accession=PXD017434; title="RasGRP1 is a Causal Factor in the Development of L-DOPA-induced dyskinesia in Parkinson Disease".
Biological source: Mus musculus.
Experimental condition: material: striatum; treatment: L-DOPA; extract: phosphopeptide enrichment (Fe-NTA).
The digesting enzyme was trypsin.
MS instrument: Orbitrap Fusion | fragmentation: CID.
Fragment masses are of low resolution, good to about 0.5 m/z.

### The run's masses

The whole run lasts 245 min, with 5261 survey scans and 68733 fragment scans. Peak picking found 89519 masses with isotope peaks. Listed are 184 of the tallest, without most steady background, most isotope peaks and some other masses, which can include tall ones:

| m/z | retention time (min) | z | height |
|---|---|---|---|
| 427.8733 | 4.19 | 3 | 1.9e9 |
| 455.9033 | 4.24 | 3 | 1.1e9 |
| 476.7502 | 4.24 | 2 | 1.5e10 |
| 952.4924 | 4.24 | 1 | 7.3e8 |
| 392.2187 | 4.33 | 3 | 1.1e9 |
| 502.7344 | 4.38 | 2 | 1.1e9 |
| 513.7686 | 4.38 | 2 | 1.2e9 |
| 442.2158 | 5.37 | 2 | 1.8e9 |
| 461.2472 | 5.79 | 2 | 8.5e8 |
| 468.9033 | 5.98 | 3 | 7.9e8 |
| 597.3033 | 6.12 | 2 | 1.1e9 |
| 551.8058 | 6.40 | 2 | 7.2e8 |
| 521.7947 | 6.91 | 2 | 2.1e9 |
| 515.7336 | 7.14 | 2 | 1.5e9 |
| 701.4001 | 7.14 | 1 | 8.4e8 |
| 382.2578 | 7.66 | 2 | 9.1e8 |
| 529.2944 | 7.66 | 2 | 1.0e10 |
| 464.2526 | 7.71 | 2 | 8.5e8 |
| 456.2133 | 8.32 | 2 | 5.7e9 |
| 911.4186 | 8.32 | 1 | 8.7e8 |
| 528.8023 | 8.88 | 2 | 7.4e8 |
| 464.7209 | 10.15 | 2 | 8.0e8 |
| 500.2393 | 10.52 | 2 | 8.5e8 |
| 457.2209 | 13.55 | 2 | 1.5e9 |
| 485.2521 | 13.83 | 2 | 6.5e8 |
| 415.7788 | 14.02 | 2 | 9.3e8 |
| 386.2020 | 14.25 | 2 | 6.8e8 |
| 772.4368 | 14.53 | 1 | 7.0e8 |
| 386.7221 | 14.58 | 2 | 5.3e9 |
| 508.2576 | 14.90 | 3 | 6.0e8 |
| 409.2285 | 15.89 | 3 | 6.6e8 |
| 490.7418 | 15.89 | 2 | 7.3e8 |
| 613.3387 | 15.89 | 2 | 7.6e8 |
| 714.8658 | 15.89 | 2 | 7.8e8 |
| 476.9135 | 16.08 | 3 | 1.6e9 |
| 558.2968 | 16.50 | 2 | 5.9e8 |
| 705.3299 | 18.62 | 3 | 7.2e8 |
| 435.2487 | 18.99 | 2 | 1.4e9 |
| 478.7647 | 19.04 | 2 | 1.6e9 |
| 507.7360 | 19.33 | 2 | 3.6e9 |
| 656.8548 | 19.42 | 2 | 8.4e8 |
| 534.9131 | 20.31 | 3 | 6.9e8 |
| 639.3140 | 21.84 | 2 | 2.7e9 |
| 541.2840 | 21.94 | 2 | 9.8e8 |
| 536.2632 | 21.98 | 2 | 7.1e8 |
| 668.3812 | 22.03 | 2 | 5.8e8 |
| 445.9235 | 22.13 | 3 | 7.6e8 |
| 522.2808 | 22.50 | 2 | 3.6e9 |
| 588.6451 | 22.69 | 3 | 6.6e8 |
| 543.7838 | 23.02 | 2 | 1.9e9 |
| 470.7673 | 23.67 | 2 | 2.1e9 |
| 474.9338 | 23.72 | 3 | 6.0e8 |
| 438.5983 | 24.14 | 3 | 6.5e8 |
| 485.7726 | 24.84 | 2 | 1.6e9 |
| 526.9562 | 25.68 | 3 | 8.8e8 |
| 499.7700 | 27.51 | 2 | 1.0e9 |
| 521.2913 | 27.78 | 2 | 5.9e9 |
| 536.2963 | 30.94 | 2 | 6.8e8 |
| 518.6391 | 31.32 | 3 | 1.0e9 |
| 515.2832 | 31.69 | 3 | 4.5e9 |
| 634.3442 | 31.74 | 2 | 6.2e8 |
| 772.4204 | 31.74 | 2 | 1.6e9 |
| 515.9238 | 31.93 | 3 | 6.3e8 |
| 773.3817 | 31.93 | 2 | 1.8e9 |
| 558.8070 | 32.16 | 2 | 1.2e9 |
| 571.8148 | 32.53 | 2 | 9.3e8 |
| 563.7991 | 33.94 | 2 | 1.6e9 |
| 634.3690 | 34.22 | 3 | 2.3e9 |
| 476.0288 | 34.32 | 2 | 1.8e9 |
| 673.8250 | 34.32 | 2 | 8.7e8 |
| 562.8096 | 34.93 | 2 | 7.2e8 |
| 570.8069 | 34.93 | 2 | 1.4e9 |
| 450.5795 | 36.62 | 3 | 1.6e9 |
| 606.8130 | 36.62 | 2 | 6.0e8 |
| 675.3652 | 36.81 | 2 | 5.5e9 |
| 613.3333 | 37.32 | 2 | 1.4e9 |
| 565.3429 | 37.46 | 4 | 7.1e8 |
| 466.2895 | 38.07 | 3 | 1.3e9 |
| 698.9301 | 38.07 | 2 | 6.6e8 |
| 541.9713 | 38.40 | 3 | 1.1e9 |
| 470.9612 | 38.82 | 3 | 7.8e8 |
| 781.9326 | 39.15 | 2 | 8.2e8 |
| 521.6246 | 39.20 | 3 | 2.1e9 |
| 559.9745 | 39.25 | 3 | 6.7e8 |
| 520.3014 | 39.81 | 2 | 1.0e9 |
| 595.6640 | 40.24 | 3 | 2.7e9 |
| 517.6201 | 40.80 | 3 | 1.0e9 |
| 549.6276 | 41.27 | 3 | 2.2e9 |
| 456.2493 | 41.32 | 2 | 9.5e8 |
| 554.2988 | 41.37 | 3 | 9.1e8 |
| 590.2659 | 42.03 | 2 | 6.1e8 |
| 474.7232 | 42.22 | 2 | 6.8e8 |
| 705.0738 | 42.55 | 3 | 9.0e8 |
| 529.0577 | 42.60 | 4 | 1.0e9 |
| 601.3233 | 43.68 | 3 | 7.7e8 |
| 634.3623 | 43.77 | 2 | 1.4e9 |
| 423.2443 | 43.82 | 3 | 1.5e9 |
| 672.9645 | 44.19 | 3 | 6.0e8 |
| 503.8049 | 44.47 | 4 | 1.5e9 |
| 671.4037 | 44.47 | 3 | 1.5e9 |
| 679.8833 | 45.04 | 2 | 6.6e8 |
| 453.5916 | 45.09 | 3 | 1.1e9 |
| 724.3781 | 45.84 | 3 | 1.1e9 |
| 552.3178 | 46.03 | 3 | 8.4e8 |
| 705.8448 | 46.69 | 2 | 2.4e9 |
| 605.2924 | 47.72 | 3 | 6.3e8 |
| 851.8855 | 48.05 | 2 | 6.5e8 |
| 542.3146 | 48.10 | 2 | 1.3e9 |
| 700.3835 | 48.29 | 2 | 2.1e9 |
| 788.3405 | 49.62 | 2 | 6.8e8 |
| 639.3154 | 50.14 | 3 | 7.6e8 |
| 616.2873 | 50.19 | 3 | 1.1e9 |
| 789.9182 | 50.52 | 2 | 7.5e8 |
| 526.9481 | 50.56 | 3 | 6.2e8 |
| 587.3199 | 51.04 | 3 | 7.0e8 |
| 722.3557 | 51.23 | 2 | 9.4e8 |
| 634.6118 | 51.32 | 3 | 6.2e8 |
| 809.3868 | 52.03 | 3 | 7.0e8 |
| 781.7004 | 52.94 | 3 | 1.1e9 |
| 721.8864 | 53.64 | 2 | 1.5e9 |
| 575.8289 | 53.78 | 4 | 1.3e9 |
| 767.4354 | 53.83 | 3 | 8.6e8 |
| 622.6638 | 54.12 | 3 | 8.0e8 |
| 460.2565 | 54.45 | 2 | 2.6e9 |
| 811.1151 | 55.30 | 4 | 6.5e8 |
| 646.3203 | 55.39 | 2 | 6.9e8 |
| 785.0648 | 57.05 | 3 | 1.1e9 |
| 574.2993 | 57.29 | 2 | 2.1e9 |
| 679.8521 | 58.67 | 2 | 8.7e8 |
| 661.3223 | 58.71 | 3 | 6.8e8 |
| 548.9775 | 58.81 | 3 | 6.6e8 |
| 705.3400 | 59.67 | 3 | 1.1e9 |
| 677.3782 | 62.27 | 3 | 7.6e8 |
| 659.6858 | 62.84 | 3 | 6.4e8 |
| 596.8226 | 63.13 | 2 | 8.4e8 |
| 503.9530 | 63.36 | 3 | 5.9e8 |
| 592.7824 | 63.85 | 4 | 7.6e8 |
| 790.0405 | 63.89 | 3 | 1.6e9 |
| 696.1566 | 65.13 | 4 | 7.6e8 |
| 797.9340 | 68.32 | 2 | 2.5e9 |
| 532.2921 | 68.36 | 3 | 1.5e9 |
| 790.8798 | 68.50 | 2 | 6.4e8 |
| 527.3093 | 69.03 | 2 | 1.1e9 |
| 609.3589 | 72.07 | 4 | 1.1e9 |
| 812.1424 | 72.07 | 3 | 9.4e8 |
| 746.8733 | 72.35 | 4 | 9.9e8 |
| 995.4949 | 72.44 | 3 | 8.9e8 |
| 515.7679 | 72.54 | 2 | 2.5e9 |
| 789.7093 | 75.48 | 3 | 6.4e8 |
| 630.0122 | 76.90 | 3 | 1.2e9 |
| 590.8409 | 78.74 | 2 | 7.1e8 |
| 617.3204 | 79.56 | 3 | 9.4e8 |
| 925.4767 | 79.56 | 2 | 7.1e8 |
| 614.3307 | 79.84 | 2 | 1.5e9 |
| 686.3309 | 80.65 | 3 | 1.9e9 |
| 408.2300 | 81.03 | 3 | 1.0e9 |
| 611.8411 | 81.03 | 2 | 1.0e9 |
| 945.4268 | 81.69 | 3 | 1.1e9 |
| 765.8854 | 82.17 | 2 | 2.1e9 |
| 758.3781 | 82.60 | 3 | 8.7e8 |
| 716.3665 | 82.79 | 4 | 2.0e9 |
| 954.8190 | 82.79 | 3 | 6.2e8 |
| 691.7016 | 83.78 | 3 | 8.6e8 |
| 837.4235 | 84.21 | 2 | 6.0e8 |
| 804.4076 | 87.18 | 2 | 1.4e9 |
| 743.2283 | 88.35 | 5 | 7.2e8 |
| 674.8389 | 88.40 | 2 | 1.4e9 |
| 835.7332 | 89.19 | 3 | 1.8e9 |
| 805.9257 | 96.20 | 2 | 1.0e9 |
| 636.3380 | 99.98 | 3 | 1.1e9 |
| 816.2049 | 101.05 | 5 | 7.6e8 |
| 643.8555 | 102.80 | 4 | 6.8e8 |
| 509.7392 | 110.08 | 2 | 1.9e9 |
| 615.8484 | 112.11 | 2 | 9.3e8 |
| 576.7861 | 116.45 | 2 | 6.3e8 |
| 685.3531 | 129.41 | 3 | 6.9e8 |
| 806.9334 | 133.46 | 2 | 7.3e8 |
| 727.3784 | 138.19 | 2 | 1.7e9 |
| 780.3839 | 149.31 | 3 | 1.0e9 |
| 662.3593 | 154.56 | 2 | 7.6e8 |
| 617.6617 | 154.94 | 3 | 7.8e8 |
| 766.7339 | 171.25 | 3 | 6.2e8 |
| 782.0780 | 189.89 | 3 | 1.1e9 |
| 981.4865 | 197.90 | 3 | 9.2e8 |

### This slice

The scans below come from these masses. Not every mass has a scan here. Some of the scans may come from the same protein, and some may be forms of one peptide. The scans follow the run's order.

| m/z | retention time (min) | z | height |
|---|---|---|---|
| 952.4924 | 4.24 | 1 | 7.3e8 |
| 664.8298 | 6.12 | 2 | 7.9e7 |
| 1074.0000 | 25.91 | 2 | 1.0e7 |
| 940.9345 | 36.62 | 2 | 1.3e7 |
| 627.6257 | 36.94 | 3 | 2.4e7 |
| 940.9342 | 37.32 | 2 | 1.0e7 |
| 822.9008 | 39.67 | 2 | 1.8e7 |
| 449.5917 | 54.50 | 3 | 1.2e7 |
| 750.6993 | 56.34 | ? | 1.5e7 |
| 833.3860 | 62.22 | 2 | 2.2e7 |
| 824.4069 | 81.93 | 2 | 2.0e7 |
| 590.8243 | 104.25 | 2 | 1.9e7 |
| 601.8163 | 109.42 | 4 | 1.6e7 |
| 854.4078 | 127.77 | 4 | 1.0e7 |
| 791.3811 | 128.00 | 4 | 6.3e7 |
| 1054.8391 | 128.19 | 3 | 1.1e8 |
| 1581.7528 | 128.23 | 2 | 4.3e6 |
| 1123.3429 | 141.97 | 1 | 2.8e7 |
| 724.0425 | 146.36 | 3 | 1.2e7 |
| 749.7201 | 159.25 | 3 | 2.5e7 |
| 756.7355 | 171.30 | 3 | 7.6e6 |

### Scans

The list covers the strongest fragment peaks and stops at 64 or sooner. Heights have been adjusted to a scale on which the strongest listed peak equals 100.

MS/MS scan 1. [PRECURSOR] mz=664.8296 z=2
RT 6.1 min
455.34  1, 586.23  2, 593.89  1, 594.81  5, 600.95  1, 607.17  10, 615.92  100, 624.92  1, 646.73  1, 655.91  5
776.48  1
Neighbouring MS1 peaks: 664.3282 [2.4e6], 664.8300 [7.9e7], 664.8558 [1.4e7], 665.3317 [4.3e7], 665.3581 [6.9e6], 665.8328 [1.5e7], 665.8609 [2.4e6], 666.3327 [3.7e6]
Peptide call: [+229.1629]-RS[+79.9663]PTGSTASR
P(correct): 0.55
Source protein: CLIP-associating protein 1 (Clasp1, Q80TV8), if the peptide is right
Annotation: b2-H3PO4 455.34 | parent-H3PO4(2+) 615.92 | parent-H2O(2+) 655.91

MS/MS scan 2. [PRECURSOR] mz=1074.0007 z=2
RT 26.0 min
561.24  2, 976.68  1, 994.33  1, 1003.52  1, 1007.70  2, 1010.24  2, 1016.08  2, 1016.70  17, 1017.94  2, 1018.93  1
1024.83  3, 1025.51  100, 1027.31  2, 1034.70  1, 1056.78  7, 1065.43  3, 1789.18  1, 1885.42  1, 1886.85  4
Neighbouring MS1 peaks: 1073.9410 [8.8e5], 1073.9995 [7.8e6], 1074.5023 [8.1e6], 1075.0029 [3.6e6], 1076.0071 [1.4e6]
Peptide call: [+229.1629]-RQSSGSTTNVAST[+79.9663]PSDSR
P(correct): 0.30
Close rivals: [+229.1629]-RQSSGSTTNVAS[+79.9663]TPSDSR (0.10)
Too few site-determining ions to place the modification firmly.
Source protein: a variant or close relative of CLIP-associating protein 1 (Clasp1, Q80TV8), if the peptide is right
Annotation under the best match: y5 561.24 | b8-H2O 1016.70

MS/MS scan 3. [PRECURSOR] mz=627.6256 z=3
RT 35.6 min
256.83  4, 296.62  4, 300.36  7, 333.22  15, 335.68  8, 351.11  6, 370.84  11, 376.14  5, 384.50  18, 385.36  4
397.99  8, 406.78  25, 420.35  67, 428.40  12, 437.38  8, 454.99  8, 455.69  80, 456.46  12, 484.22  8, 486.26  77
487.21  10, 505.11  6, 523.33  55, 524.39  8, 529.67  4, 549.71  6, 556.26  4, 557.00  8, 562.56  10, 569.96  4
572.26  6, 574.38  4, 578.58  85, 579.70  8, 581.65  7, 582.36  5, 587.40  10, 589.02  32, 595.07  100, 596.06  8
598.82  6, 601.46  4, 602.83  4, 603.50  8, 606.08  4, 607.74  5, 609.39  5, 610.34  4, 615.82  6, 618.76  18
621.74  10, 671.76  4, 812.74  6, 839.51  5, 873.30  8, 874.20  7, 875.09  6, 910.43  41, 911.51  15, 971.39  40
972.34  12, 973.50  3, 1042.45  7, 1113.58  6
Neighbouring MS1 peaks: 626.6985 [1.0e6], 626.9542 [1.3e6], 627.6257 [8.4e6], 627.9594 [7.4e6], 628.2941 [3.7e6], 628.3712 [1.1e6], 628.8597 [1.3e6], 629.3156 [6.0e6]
Peptide call: [+229.1629]-RGS[+79.9663]SAAAPPSS[+79.9663]PPPGR
P(correct): 0.75
Close rivals: [+229.1629]-RGSS[+79.9663]AAAPPSS[+79.9663]PPPGR (0.15); [+229.1629]-RGS[+79.9663]SAAAPPS[+79.9663]SPPPGR (0.05); [+229.1629]-RGSS[+79.9663]AAAPPS[+79.9663]SPPPGR (0.05)
Too few site-determining ions to place the modification firmly.
Source protein: Serine/threonine-protein kinase 32C (Stk32c, Q8QZV4)
Annotation under the best match: b3-H3PO4(2+) 256.83 | b4-H3PO4(2+) 300.36 | b5-H3PO4(2+) 335.68 | b5(2+) 384.50 | b7-H3PO4(2+) 406.78 | b6(2+) 420.35 | y9-H3PO4(2+) 437.38 | b7(2+) or b8-H3PO4(2+) 455.69 | y9(2+) 486.26 | y5 523.33 | y5 M+1 524.39 | a3 582.36 | y13-H3PO4(2+) or b10-H2O(2+) 587.40 | parent-H3PO4(3+) 595.07 | parent-H2O(3+) 621.74 | b6 839.51 | b7 910.43 | b7 M+1 911.51 | y9 971.39 | y9 M+1 972.34 | y10 1042.45 | y11 1113.58

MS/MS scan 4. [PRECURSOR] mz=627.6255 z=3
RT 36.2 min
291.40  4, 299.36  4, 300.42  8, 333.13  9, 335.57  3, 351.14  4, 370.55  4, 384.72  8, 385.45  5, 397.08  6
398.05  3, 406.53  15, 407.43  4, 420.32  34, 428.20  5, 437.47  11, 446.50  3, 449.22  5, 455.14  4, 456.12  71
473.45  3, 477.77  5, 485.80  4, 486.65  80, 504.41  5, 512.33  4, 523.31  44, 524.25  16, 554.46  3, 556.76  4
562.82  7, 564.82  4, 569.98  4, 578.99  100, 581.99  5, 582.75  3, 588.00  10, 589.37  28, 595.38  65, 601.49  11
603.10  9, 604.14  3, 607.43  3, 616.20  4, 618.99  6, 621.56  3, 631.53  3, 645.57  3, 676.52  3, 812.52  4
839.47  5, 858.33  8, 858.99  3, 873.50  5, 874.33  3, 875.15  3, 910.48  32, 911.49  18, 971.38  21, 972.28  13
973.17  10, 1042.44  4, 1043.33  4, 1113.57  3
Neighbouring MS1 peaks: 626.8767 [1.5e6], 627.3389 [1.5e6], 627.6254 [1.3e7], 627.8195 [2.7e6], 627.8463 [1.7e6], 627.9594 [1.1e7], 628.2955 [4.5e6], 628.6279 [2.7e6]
Peptide call: [+229.1629]-RGS[+79.9663]SAAAPPSS[+79.9663]PPPGR
P(correct): 0.45
Close rivals: [+229.1629]-RGSS[+79.9663]AAAPPSS[+79.9663]PPPGR (0.35)
Too few site-determining ions to place the modification firmly.
Source protein: Serine/threonine-protein kinase 32C (Stk32c, Q8QZV4)
Annotation under the best match: b4-H3PO4(2+) 300.42 | b5(2+) 384.72 | b6(2+) 420.32 | y9-H3PO4(2+) or y8(2+) 437.47 | b7(2+) 456.12 | y9(2+) 486.65 | b3-H3PO4 512.33 | y5 523.31 | y5 M+1 524.25 | parent-H3PO4(3+) 595.38 | b7-H3PO4 812.52 | b6 839.47 | y9-H3PO4 873.50 | b7 910.48 | b7 M+1 911.49 | y9 971.38 | y9 M+1 972.28 | y10 1042.44 | y11 1113.57

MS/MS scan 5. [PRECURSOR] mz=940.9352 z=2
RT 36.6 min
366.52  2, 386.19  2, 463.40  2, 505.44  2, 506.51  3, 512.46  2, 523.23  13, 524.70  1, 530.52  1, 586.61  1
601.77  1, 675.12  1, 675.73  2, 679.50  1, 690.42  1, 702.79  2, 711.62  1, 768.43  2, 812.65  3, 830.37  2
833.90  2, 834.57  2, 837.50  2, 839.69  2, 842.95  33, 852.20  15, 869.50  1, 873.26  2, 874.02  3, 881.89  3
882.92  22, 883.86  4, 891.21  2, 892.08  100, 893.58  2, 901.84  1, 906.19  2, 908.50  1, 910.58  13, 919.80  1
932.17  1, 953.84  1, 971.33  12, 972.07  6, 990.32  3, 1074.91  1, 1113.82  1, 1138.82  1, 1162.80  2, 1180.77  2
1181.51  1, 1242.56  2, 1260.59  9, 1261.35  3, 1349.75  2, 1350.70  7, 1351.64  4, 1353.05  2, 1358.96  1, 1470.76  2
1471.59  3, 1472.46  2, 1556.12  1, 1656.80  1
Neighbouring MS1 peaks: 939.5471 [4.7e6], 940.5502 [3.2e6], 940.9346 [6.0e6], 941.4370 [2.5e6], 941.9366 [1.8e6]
Peptide call: [+229.1629]-RGSS[+79.9663]AAAPPSS[+79.9663]PPPGR
P(correct): 0.65
Close rivals: [+229.1629]-RGS[+79.9663]SAAAPPSS[+79.9663]PPPGR (0.30)
Too few site-determining ions to place the modification firmly.
Source protein: Serine/threonine-protein kinase 32C (Stk32c, Q8QZV4)
Annotation under the best match: y5 523.23 | b7-H3PO4 812.65 | parent-H3PO4(2+) 892.08 | b7 910.58 | y9 971.33 | b8-NH3 990.32 | b11-H3PO4 1260.59

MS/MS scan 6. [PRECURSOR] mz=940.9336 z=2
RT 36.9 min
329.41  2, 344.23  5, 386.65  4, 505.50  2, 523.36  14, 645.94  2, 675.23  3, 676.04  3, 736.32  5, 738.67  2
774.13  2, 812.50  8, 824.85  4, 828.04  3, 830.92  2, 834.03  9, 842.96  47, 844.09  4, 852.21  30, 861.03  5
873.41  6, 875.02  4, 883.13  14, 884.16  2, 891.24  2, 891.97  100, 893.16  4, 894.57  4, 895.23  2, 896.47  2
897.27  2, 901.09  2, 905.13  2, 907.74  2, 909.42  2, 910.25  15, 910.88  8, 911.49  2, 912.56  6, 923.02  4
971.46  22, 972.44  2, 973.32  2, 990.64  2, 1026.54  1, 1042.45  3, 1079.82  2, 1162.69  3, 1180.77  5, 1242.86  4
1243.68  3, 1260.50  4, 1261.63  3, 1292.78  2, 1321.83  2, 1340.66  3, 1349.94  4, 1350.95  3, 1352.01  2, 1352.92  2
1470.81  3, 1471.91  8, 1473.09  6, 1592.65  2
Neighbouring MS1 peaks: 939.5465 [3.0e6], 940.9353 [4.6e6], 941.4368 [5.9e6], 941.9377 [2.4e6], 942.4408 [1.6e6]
Peptide call: [+229.1629]-RGSS[+79.9663]AAAPPSS[+79.9663]PPPGR
P(correct): 0.45
Close rivals: [+229.1629]-RGS[+79.9663]SAAAPPSS[+79.9663]PPPGR (0.35)
Too few site-determining ions to place the modification firmly.
Source protein: Serine/threonine-protein kinase 32C (Stk32c, Q8QZV4), if the peptide is right
Annotation under the best match: y3 329.41 | y5 523.36 | b7-H3PO4 812.50 | y9-H3PO4 873.41 | parent-H3PO4(2+) 891.97 | b8-H3PO4 909.42 | b7 910.25 | y9 971.46 | y9 M+1 972.44 | b8-NH3 990.64 | y10 1042.45 | b11-H3PO4 1260.50 | b11-H3PO4 M+1 1261.63

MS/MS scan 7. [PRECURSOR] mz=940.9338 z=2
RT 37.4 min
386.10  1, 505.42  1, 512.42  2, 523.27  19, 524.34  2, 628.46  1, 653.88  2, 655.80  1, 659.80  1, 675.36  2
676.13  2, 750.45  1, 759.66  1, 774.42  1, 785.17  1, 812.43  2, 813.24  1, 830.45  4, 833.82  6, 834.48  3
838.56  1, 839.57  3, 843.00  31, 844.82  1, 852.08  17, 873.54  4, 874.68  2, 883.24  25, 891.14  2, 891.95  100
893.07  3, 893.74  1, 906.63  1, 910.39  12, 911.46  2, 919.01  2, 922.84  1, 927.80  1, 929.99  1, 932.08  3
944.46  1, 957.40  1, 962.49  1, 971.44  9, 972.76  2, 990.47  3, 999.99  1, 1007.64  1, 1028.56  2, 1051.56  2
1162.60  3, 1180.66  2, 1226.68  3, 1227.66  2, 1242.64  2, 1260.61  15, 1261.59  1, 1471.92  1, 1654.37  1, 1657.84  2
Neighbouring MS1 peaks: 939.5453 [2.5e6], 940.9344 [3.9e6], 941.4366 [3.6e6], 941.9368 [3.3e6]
Peptide call: [+229.1629]-RGS[+79.9663]SAAAPPSS[+79.9663]PPPGR
P(correct): 0.60
Close rivals: [+229.1629]-RGSS[+79.9663]AAAPPSS[+79.9663]PPPGR (0.25)
Too few site-determining ions to place the modification firmly.
Source protein: Serine/threonine-protein kinase 32C (Stk32c, Q8QZV4)
Annotation under the best match: b3-H3PO4 512.42 | y5 523.27 | y5 M+1 524.34 | b7-H3PO4 812.43 | b7-H3PO4 M+1 813.24 | b6 839.57 | y9-H3PO4 873.54 | y9-H3PO4 M+1 874.68 | parent-H3PO4(2+) 891.95 | b7 910.39 | b7 M+1 911.46 | parent-H2O(2+) 932.08 | y10-H3PO4 944.46 | y9 971.44 | b8-NH3 990.47 | b11-H3PO4 1260.61 | b11-H3PO4 M+1 1261.59

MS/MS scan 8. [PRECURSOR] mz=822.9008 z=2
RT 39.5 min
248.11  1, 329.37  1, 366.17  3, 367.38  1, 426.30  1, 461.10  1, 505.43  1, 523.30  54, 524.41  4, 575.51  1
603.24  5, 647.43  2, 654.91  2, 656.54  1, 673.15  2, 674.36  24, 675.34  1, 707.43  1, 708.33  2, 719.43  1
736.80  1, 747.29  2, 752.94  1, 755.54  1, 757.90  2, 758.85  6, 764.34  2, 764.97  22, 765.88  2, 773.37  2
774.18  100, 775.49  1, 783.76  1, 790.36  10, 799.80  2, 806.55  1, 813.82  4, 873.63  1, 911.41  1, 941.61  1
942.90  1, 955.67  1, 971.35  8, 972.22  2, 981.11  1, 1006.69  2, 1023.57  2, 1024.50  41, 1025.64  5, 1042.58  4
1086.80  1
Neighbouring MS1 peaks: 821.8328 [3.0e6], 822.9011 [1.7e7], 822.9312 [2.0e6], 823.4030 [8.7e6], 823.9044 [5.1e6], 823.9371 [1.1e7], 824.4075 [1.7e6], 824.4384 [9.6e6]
Peptide call: [+229.1629]-GSSAAAPPSS[+79.9663]PPPGR
P(correct): 0.98
Source protein: Serine/threonine-protein kinase 32C (Stk32c, Q8QZV4)
Annotation: y5 523.30 | y5 M+1 524.41 | b5 603.24 | b6 674.36 | b6 M+1 675.34 | parent-H3PO4(2+) 774.18 | parent-H2O(2+) 813.82 | y9 971.35 | y9 M+1 972.22 | b10-H3PO4 1024.50 | b10-H3PO4 M+1 1025.64 | y10 1042.58

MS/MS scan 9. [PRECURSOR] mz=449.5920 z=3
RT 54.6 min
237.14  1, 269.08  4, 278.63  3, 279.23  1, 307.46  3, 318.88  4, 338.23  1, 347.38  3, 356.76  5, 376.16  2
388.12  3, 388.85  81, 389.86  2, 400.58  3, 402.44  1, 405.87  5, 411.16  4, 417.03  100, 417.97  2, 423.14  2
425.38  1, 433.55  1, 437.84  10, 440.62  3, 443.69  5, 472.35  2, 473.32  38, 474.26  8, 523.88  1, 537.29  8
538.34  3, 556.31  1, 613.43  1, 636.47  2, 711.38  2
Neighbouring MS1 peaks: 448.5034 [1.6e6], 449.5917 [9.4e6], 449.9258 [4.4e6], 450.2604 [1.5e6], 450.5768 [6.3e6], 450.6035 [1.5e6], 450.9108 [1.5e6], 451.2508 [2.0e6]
Peptide call: [+229.1629]-GLHVGT[+79.9663]PK[+229.1629]
P(correct): 0.99
Source protein: AP-3 complex subunit beta-2 (Ap3b2, Q9JME5)
Annotation: y3-H3PO4(2+) 278.63 | y4-H3PO4(2+) 307.46 | y1 376.16 | b6-H3PO4(2+) 388.85 | y5(2+) 405.87 | parent-H3PO4(3+) 417.03 | b6(2+) 437.84 | parent-H2O(3+) 443.69 | y2 473.32 | b3 537.29 | b3 M+1 538.34 | y4-H3PO4 613.43 | y4 711.38

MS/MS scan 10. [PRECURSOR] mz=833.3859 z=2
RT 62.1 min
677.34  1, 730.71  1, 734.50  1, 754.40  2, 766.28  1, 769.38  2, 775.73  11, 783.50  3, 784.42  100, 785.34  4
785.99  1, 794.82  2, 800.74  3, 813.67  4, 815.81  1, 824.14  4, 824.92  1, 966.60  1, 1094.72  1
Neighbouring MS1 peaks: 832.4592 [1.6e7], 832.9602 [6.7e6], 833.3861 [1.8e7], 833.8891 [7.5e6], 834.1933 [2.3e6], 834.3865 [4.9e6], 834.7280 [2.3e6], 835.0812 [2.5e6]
Peptide call: [+229.1629]-RMSMSS[+79.9663]ISSGSAR
P(correct): 0.20
Close rivals: [+229.1629]-RMS[+79.9663]MSSISSGSAR (0.20); [+229.1629]-RMSMS[+79.9663]SISSGSAR (0.15)
Too few site-determining ions to place the modification firmly.
Source protein: Serine/threonine-protein kinase 32C (Stk32c, Q8QZV4), if the peptide is right
Annotation under the best match: parent-H3PO4(2+) 784.42

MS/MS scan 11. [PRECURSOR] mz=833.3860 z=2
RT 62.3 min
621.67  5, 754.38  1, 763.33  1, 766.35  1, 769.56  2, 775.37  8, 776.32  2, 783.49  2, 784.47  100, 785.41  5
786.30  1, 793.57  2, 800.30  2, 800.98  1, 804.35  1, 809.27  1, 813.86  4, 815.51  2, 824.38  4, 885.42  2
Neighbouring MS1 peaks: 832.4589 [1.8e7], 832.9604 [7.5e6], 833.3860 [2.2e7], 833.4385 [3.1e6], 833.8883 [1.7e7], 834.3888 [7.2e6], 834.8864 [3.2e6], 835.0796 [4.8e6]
Peptide call: [+229.1629]-RMSMS[+79.9663]SISSGSAR
P(correct): 0.20
Close rivals: [+229.1629]-RMS[+79.9663]MSSISSGSAR (0.20); [+229.1629]-RMSMSS[+79.9663]ISSGSAR (0.05); [+229.1629]-RMSMSSIS[+79.9663]SGSAR (0.05)
Too few site-determining ions to place the modification firmly.
Source protein: Serine/threonine-protein kinase 32C (Stk32c, Q8QZV4), if the peptide is right
Annotation under the best match: parent-H3PO4(2+) 784.47 | b5-H3PO4 804.35 | parent-H2O(2+) 824.38

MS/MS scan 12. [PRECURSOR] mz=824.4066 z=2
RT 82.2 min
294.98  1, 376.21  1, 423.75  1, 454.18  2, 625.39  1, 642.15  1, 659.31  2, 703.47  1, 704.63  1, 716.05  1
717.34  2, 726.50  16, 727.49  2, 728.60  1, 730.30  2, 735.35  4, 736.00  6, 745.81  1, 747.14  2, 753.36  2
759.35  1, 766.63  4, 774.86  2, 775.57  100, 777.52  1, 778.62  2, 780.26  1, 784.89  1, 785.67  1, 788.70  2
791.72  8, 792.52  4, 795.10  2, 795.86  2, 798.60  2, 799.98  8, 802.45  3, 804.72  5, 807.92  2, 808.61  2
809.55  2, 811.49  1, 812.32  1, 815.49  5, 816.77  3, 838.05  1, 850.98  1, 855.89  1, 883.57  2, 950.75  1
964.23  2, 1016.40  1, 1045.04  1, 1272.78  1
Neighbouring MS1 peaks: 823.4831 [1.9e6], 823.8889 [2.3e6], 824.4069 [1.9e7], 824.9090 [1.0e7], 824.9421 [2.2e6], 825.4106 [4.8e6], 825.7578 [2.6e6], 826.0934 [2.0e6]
Peptide call: unassigned

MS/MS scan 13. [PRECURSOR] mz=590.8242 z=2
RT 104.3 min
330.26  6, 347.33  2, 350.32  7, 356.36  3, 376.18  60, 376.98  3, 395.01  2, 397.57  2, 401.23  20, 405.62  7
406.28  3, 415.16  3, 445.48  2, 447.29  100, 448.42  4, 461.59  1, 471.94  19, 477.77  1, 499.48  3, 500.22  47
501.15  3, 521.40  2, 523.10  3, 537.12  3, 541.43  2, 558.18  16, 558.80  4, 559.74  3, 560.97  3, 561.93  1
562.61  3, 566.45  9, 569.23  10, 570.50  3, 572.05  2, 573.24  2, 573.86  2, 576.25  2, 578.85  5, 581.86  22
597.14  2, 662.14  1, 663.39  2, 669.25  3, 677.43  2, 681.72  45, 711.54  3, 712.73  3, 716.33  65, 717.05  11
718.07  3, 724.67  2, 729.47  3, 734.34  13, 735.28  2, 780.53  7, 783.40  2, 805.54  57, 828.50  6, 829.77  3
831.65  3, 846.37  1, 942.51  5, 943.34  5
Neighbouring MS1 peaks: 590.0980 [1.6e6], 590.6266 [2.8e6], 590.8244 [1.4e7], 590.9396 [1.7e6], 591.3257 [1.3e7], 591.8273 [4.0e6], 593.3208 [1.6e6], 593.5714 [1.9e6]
Peptide call: [+42.0106]-TDAAVSFAK[+229.1629]
P(correct): 0.85
Source protein: ADP/ATP translocase 2 (Slc25a5, P51881)
Annotation: b3 330.26 | y1 376.18 | y1 M+1 376.98 | b4 401.23 | y2 447.29 | y2 M+1 448.42 | b5 500.22 | b5 M+1 501.15 | b6-H2O 569.23 | parent-H2O(2+) 581.86 | y4 681.72 | b7-H2O 716.33 | b7 734.34 | b7 M+1 735.28 | y5 780.53 | b8 805.54

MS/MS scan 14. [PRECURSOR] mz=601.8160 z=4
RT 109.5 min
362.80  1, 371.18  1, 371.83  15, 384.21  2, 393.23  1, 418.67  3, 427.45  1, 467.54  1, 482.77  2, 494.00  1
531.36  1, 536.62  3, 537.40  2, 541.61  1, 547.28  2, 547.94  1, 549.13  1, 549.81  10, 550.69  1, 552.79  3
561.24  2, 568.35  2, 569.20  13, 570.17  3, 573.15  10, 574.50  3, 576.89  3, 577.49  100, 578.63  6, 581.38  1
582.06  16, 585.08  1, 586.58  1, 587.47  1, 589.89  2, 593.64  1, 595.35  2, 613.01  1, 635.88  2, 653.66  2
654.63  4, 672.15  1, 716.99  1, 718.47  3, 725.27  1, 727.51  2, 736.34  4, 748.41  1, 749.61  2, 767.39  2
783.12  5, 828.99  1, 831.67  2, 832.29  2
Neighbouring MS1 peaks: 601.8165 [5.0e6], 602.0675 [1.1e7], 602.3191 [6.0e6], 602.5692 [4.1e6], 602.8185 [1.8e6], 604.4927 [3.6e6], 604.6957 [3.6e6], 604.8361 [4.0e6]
Peptide call: [+229.1629]-FSFRS[+79.9663]QEDLNEPIK[+229.1629]R
P(correct): 0.80
Close rivals: [+229.1629]-FS[+79.9663]FRSQEDLNEPIK[+229.1629]R (0.20)
Too few site-determining ions to place the modification firmly.
Source protein: CLIP-associating protein 1 (Clasp1, Q80TV8)
Annotation under the best match: y4(2+) 371.83 | b5-H3PO4(2+) 418.67 | b6-H3PO4(2+) 482.77 | b7-H3PO4(2+) 547.28 | y7(2+) 549.81 | parent-H3PO4(4+) 577.49 | b10-H3PO4(2+) 718.47 | b11-H3PO4(2+) 783.12

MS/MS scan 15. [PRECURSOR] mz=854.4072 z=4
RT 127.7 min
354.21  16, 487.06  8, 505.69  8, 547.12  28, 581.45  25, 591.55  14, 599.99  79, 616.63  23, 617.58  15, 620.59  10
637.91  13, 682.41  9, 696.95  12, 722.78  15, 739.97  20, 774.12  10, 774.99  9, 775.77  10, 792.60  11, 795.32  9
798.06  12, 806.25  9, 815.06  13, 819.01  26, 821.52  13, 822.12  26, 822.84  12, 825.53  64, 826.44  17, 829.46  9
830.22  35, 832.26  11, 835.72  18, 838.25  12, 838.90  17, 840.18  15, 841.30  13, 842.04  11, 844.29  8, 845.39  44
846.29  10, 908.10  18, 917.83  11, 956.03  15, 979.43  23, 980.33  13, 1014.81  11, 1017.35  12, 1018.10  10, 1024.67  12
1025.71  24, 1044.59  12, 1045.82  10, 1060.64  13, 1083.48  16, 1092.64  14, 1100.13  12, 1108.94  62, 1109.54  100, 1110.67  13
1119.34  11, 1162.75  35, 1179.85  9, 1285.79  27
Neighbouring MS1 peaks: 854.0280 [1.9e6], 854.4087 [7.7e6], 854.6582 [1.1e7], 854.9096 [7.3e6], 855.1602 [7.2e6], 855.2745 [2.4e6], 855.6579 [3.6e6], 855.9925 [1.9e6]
Peptide call: [+229.1629]-FTIDSDAISASS[+79.9663]PEK[+229.1629]EPQQPAGGGDTDR
P(correct): 0.55
Close rivals: [+229.1629]-FTIDSDAIS[+79.9663]ASSPEK[+229.1629]EPQQPAGGGDTDR (0.20); [+229.1629]-FTIDSDAISAS[+79.9663]SPEK[+229.1629]EPQQPAGGGDTDR (0.15)
Too few site-determining ions to place the modification firmly.
Source protein: Rho guanine nucleotide exchange factor TIAM1 (Tiam1, Q60610)
Annotation under the best match: y12(2+) 599.99 | parent-H3PO4(4+) 830.22 | y9 845.39 | y9 M+1 846.29 | y16(2+) 956.03 | b7 979.43 | b7 M+1 980.33 | b15(2+) 1044.59 | y11-H2O or y18(2+) 1083.48 | b8 1092.64 | b16(2+) 1109.54 | b19(2+) 1285.79

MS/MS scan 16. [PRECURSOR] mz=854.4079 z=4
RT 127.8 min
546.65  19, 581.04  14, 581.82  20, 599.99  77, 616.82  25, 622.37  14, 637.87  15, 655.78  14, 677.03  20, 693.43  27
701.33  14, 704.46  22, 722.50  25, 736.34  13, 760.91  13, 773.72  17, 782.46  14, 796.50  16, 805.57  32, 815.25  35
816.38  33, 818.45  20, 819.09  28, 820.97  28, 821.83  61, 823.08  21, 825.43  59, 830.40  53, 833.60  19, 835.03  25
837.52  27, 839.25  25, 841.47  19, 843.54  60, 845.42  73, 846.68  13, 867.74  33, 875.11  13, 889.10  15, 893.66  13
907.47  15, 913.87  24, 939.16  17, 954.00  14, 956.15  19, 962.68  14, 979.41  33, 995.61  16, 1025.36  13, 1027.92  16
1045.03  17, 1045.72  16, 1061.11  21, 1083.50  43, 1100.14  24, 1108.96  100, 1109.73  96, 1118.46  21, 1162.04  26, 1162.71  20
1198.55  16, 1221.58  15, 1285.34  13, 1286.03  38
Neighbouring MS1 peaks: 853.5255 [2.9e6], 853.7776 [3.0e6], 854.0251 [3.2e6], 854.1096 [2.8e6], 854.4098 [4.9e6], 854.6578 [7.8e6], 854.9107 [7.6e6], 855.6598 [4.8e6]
Peptide call: [+229.1629]-FTIDSDAISASS[+79.9663]PEK[+229.1629]EPQQPAGGGDTDR
P(correct): 0.50
Close rivals: [+229.1629]-FTIDSDAIS[+79.9663]ASSPEK[+229.1629]EPQQPAGGGDTDR (0.20); [+229.1629]-FTIDSDAISAS[+79.9663]SPEK[+229.1629]EPQQPAGGGDTDR (0.15)
Too few site-determining ions to place the modification firmly.
Source protein: Rho guanine nucleotide exchange factor TIAM1 (Tiam1, Q60610)
Annotation under the best match: y12(2+) 599.99 | parent-H3PO4(4+) 830.40 | y9 845.42 | y15(2+) 907.47 | y16(2+) 956.15 | b7 979.41 | b15-H3PO4(2+) 995.61 | b16(2+) or b17-H3PO4(2+) 1108.96 | y19(2+) 1118.46 | y20(2+) 1162.04 | y12 1198.55 | b18(2+) 1221.58 | b19(2+) 1286.03

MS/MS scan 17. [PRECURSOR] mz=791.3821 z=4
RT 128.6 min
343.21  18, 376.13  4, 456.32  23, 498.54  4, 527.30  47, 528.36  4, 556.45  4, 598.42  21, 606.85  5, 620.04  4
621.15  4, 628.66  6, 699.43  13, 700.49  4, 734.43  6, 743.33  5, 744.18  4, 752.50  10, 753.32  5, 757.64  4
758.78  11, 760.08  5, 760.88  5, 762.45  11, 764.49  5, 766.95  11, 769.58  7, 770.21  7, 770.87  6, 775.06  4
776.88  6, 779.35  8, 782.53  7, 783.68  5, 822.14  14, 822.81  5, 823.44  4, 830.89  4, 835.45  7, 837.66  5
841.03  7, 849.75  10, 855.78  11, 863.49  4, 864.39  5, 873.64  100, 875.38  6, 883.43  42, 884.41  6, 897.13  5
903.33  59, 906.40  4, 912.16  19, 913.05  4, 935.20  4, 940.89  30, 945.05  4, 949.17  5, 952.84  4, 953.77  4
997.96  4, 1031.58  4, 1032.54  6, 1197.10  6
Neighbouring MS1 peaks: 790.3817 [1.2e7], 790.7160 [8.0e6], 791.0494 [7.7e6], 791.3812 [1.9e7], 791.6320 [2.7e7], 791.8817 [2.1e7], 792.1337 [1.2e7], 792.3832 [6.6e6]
Peptide call: [+229.1629]-AFYGS[+79.9663]EEDEAK[+229.1629]GPGSEEAATAALPAR
P(correct): 0.45
Close rivals: [+229.1629]-AFY[+79.9663]GSEEDEAK[+229.1629]GPGSEEAATAALPAR (0.35); [+229.1629]-AFYGSEEDEAK[+229.1629]GPGS[+79.9663]EEAATAALPAR (0.10)
Too few site-determining ions to place the modification firmly.
Source protein: AP-3 complex subunit beta-2 (Ap3b2, Q9JME5)
Annotation under the best match: y3 343.21 | y4 456.32 | y5 527.30 | y5 M+1 528.36 | y6 598.42 | y7 699.43 | y7 M+1 700.49 | y8-H2O 752.50 | y8-H2O M+1 753.32 | parent-H3PO4(4+) 766.95 | y9-H2O 823.44 | b5 835.45 | b11(2+) 883.43 | b12(2+) 912.16 | b15(2+) 1032.54 | b18(2+) 1197.10

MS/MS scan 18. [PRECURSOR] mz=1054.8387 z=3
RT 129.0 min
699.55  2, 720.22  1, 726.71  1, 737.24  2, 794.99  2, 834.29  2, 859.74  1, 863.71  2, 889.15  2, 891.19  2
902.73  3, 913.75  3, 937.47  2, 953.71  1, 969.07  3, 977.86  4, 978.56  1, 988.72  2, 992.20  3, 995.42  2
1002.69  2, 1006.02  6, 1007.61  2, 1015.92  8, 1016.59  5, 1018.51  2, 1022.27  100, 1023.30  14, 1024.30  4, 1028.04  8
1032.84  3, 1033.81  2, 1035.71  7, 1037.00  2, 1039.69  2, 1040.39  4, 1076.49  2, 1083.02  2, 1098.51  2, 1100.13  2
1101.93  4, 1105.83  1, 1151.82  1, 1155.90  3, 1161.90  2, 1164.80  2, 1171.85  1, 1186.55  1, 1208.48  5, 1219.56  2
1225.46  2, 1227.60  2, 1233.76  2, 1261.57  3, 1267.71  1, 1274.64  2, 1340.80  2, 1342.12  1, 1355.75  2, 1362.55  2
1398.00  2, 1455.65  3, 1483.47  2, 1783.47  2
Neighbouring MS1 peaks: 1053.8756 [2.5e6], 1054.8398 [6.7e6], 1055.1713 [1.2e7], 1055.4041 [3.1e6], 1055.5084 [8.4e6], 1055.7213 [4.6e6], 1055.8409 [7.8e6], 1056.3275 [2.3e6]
Peptide call: [+229.1629]-AFYGS[+79.9663]EEDEAK[+229.1629]GPGSEEAATAALPAR
P(correct): 0.95
Source protein: AP-3 complex subunit beta-2 (Ap3b2, Q9JME5)
Annotation: b5-H3PO4 737.24 | b11-H3PO4(2+) 834.29 | y17(2+) 913.75 | y18-H2O(2+) 969.07 | b7-H3PO4 995.42 | parent-H3PO4(3+) 1022.27 | y19(2+) 1035.71 | y20(2+) 1100.13 | b8 1208.48 | y23-H3PO4(2+) 1227.60

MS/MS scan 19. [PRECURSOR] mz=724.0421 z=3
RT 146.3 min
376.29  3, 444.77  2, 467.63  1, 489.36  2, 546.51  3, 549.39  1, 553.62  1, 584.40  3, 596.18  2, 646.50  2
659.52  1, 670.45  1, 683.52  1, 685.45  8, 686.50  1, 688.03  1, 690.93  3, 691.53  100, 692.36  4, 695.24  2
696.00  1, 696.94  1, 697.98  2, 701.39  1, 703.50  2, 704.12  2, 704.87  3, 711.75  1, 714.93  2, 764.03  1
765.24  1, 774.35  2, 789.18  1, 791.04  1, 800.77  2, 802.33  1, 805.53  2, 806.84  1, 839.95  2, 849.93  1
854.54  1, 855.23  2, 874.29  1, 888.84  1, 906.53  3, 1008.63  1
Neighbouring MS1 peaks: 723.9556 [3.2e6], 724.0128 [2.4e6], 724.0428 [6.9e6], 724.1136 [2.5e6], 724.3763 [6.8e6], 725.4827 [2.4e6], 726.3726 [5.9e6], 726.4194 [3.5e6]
Peptide call: [+229.1629]-IQQLS[+79.9663]EGSMFGHGLK[+229.1629]
P(correct): 0.85
Close rivals: [+229.1629]-IQQLSEGS[+79.9663]MFGHGLK[+229.1629] (0.15)
Too few site-determining ions to place the modification firmly.
Source protein: Transmembrane and coiled-coil domains protein 2 (Tmcc2, Q80W04)
Annotation under the best match: y1 376.29 | y3 546.51 | parent-H3PO4(3+) 691.53

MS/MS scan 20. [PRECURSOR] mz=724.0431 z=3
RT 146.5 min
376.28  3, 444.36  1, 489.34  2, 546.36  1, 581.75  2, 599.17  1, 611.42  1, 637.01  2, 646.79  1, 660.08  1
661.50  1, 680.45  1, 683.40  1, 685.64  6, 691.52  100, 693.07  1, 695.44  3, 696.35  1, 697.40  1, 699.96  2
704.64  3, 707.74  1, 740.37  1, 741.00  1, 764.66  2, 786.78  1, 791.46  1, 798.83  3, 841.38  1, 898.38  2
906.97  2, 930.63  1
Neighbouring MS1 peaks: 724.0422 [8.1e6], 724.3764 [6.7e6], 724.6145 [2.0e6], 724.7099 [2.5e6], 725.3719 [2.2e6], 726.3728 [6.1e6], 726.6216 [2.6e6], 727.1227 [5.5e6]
Peptide call: [+229.1629]-IQQLS[+79.9663]EGSMFGHGLK[+229.1629]
P(correct): 0.85
Close rivals: [+229.1629]-IQQLSEGS[+79.9663]MFGHGLK[+229.1629] (0.15)
Too few site-determining ions to place the modification firmly.
Source protein: Transmembrane and coiled-coil domains protein 2 (Tmcc2, Q80W04)
Annotation under the best match: y1 376.28 | y9(2+) 581.75 | parent-H3PO4(3+) 691.52

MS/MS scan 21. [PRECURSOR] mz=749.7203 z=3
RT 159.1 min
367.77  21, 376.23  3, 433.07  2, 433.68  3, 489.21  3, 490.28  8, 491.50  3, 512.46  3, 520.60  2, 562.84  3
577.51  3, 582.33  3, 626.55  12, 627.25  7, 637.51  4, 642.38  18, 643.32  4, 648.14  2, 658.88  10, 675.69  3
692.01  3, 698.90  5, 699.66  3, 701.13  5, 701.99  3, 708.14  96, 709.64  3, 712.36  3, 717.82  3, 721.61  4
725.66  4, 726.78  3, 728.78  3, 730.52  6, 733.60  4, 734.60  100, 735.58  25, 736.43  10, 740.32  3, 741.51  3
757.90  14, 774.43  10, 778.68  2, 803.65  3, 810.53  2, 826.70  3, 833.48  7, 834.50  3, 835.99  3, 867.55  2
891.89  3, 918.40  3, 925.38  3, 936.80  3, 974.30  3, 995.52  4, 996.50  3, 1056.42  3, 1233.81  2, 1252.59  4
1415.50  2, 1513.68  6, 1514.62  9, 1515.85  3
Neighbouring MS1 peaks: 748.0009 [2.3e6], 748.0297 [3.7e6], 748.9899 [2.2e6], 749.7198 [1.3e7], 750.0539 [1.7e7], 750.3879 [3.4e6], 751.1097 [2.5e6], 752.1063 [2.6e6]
Peptide call: [+229.1629]-TES[+79.9663]LPSAQQYVPFGGK[+229.1629]
P(correct): 0.70
Close rivals: [+229.1629]-T[+79.9663]ESLPSAQQYVPFGGK[+229.1629] (0.25)
Too few site-determining ions to place the modification firmly.
Source protein: Rho guanine nucleotide exchange factor TIAM1 (Tiam1, Q60610)
Annotation under the best match: y5(2+) 367.77 | y1 376.23 | y3 490.28 | b9-H3PO4(2+) 577.51 | b9(2+) 626.55 | b3 627.25 | y4 637.51 | b4-H3PO4 642.38 | b4-H3PO4 M+1 643.32 | b10-H3PO4(2+) 658.88 | b10(2+) 708.14 | a4 712.36 | y5 734.60 | y5 M+1 735.58 | b4 740.32 | y6 833.48 | y6 M+1 834.50 | b7 995.52 | y9 1252.59 | b11 1513.68

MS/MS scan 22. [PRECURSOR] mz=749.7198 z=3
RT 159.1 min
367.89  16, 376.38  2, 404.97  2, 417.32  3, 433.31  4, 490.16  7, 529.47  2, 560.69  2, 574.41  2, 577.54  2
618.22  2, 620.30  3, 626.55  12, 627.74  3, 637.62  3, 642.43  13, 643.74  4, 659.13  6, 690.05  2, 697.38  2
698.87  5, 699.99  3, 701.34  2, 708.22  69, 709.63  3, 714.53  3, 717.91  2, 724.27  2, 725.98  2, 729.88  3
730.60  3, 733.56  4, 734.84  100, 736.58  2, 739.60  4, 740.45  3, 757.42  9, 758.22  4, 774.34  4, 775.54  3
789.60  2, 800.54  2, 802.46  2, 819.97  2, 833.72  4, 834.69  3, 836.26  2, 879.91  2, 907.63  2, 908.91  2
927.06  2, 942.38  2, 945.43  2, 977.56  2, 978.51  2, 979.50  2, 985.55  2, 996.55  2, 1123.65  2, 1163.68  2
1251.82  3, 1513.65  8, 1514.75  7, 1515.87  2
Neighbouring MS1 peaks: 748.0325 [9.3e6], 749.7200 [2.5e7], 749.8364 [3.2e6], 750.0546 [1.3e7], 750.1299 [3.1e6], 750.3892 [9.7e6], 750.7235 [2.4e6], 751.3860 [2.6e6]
Peptide call: [+229.1629]-TES[+79.9663]LPSAQQYVPFGGK[+229.1629]
P(correct): 0.75
Close rivals: [+229.1629]-T[+79.9663]ESLPSAQQYVPFGGK[+229.1629] (0.20)
Too few site-determining ions to place the modification firmly.
Source protein: Rho guanine nucleotide exchange factor TIAM1 (Tiam1, Q60610)
Annotation under the best match: y5(2+) 367.89 | y1 376.38 | y6(2+) 417.32 | y2 433.31 | b3-H3PO4 529.47 | b9-H3PO4(2+) 577.54 | b9(2+) 626.55 | y4 637.62 | b4-H3PO4 642.43 | b10-H3PO4(2+) 659.13 | b10(2+) 708.22 | y5 734.84 | b5-H3PO4 739.60 | y6 833.72 | b8 1123.65 | b9 1251.82 | b11 1513.65 | b11 M+1 1514.75

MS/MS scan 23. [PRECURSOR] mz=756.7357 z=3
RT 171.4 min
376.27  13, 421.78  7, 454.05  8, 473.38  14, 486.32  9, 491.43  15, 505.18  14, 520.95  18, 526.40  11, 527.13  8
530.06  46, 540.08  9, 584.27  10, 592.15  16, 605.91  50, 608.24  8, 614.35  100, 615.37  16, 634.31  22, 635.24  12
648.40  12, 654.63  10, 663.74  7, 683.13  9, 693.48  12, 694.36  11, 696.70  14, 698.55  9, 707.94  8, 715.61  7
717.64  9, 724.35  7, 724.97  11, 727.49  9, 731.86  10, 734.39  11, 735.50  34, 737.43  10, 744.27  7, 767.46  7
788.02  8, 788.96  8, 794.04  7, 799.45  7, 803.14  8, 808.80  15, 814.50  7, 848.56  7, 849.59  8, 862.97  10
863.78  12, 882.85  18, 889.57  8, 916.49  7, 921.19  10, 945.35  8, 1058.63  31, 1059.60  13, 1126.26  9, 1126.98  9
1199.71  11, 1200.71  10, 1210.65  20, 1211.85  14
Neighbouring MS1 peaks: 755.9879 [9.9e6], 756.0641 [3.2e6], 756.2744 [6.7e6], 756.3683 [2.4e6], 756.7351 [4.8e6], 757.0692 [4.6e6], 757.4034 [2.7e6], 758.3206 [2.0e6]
Peptide call: [+229.1629]-LSHSDT[+79.9663]FIPLLTEEK[+229.1629]
P(correct): 0.40
Close rivals: [+229.1629]-LS[+79.9663]HSDTFIPLLTEEK[+229.1629] (0.35); [+229.1629]-LSHS[+79.9663]DTFIPLLTEEK[+229.1629] (0.20)
Too few site-determining ions to place the modification firmly.
Source protein: Voltage-gated potassium channel regulatory subunit KCNF1 (Kcnf1, Q7TSH7)
Annotation under the best match: y1 376.27 | y2 505.18 | y7(2+) 530.06 | b8(2+) 605.91 | y3 634.31 | y3 M+1 635.24 | y4 735.50 | b11(2+) 767.46 | y5 848.56 | b13(2+) 882.85 | y7 1058.63 | y7 M+1 1059.60 | b8 1210.65

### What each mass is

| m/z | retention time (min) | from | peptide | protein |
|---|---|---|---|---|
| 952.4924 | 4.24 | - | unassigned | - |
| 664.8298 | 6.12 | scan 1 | [+229.1629]-RS[+79.9663]PTGSTASR (uncertain) | Clasp1, if the peptide is right |
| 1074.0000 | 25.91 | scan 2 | [+229.1629]-RQSSGSTTNVAST[+79.9663]PSDSR (only a guess) | a variant or close relative of Clasp1, if the peptide is right |
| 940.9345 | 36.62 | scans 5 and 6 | [+229.1629]-RGSS[+79.9663]AAAPPSS[+79.9663]PPPGR (site uncertain) | Stk32c |
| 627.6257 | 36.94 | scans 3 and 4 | [+229.1629]-RGS[+79.9663]SAAAPPSS[+79.9663]PPPGR (site uncertain) | Stk32c |
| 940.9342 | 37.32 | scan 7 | [+229.1629]-RGS[+79.9663]SAAAPPSS[+79.9663]PPPGR (site uncertain) | Stk32c |
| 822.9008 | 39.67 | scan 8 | [+229.1629]-GSSAAAPPSS[+79.9663]PPPGR | Stk32c |
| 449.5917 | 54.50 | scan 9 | [+229.1629]-GLHVGT[+79.9663]PK[+229.1629] | Ap3b2 |
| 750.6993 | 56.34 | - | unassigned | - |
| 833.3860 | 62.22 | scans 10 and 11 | [+229.1629]-RMSMS[+79.9663]SISSGSAR (only a guess) | Stk32c, if the peptide is right |
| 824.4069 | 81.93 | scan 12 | unassigned | - |
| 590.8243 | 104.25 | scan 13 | [+42.0106]-TDAAVSFAK[+229.1629] | Slc25a5 |
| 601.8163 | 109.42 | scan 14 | [+229.1629]-FSFRS[+79.9663]QEDLNEPIK[+229.1629]R (site uncertain) | Clasp1 |
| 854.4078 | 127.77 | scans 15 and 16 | [+229.1629]-FTIDSDAISASS[+79.9663]PEK[+229.1629]EPQQPAGGGDTDR (site uncertain) | Tiam1 |
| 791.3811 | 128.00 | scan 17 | [+229.1629]-AFYGS[+79.9663]EEDEAK[+229.1629]GPGSEEAATAALPAR (site uncertain) | Ap3b2 |
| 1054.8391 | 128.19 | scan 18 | [+229.1629]-AFYGS[+79.9663]EEDEAK[+229.1629]GPGSEEAATAALPAR | Ap3b2 |
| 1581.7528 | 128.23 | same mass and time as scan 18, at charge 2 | [+229.1629]-AFYGS[+79.9663]EEDEAK[+229.1629]GPGSEEAATAALPAR | Ap3b2 |
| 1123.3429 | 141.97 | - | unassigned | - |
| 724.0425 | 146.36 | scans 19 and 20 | [+229.1629]-IQQLS[+79.9663]EGSMFGHGLK[+229.1629] (site uncertain) | Tmcc2 |
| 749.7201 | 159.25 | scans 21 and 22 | [+229.1629]-TES[+79.9663]LPSAQQYVPFGGK[+229.1629] (site uncertain) | Tiam1 |
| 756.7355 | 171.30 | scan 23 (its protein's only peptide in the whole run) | [+229.1629]-LSHSDT[+79.9663]FIPLLTEEK[+229.1629] (site uncertain) | Kcnf1 (rests on one peptide) |

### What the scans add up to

- Scans 3, 4, 5, 7 and 8: 2 peptides of Serine/threonine-protein kinase 32C (Stk32c, Q8QZV4). These scans cover residues 8-23 of its 488 residues. Scans 6, 10 and 11 may belong here too.
- Scans 9, 17 and 18: 2 peptides of AP-3 complex subunit beta-2 (Ap3b2, Q9JME5). These scans cover residues 268-293 and 905-912 of its 1082 residues.
- Scans 15, 16, 21 and 22: 2 peptides of Rho guanine nucleotide exchange factor TIAM1 (Tiam1, Q60610). These scans cover residues 1405-1420 and 1455-1482 of its 1591 residues.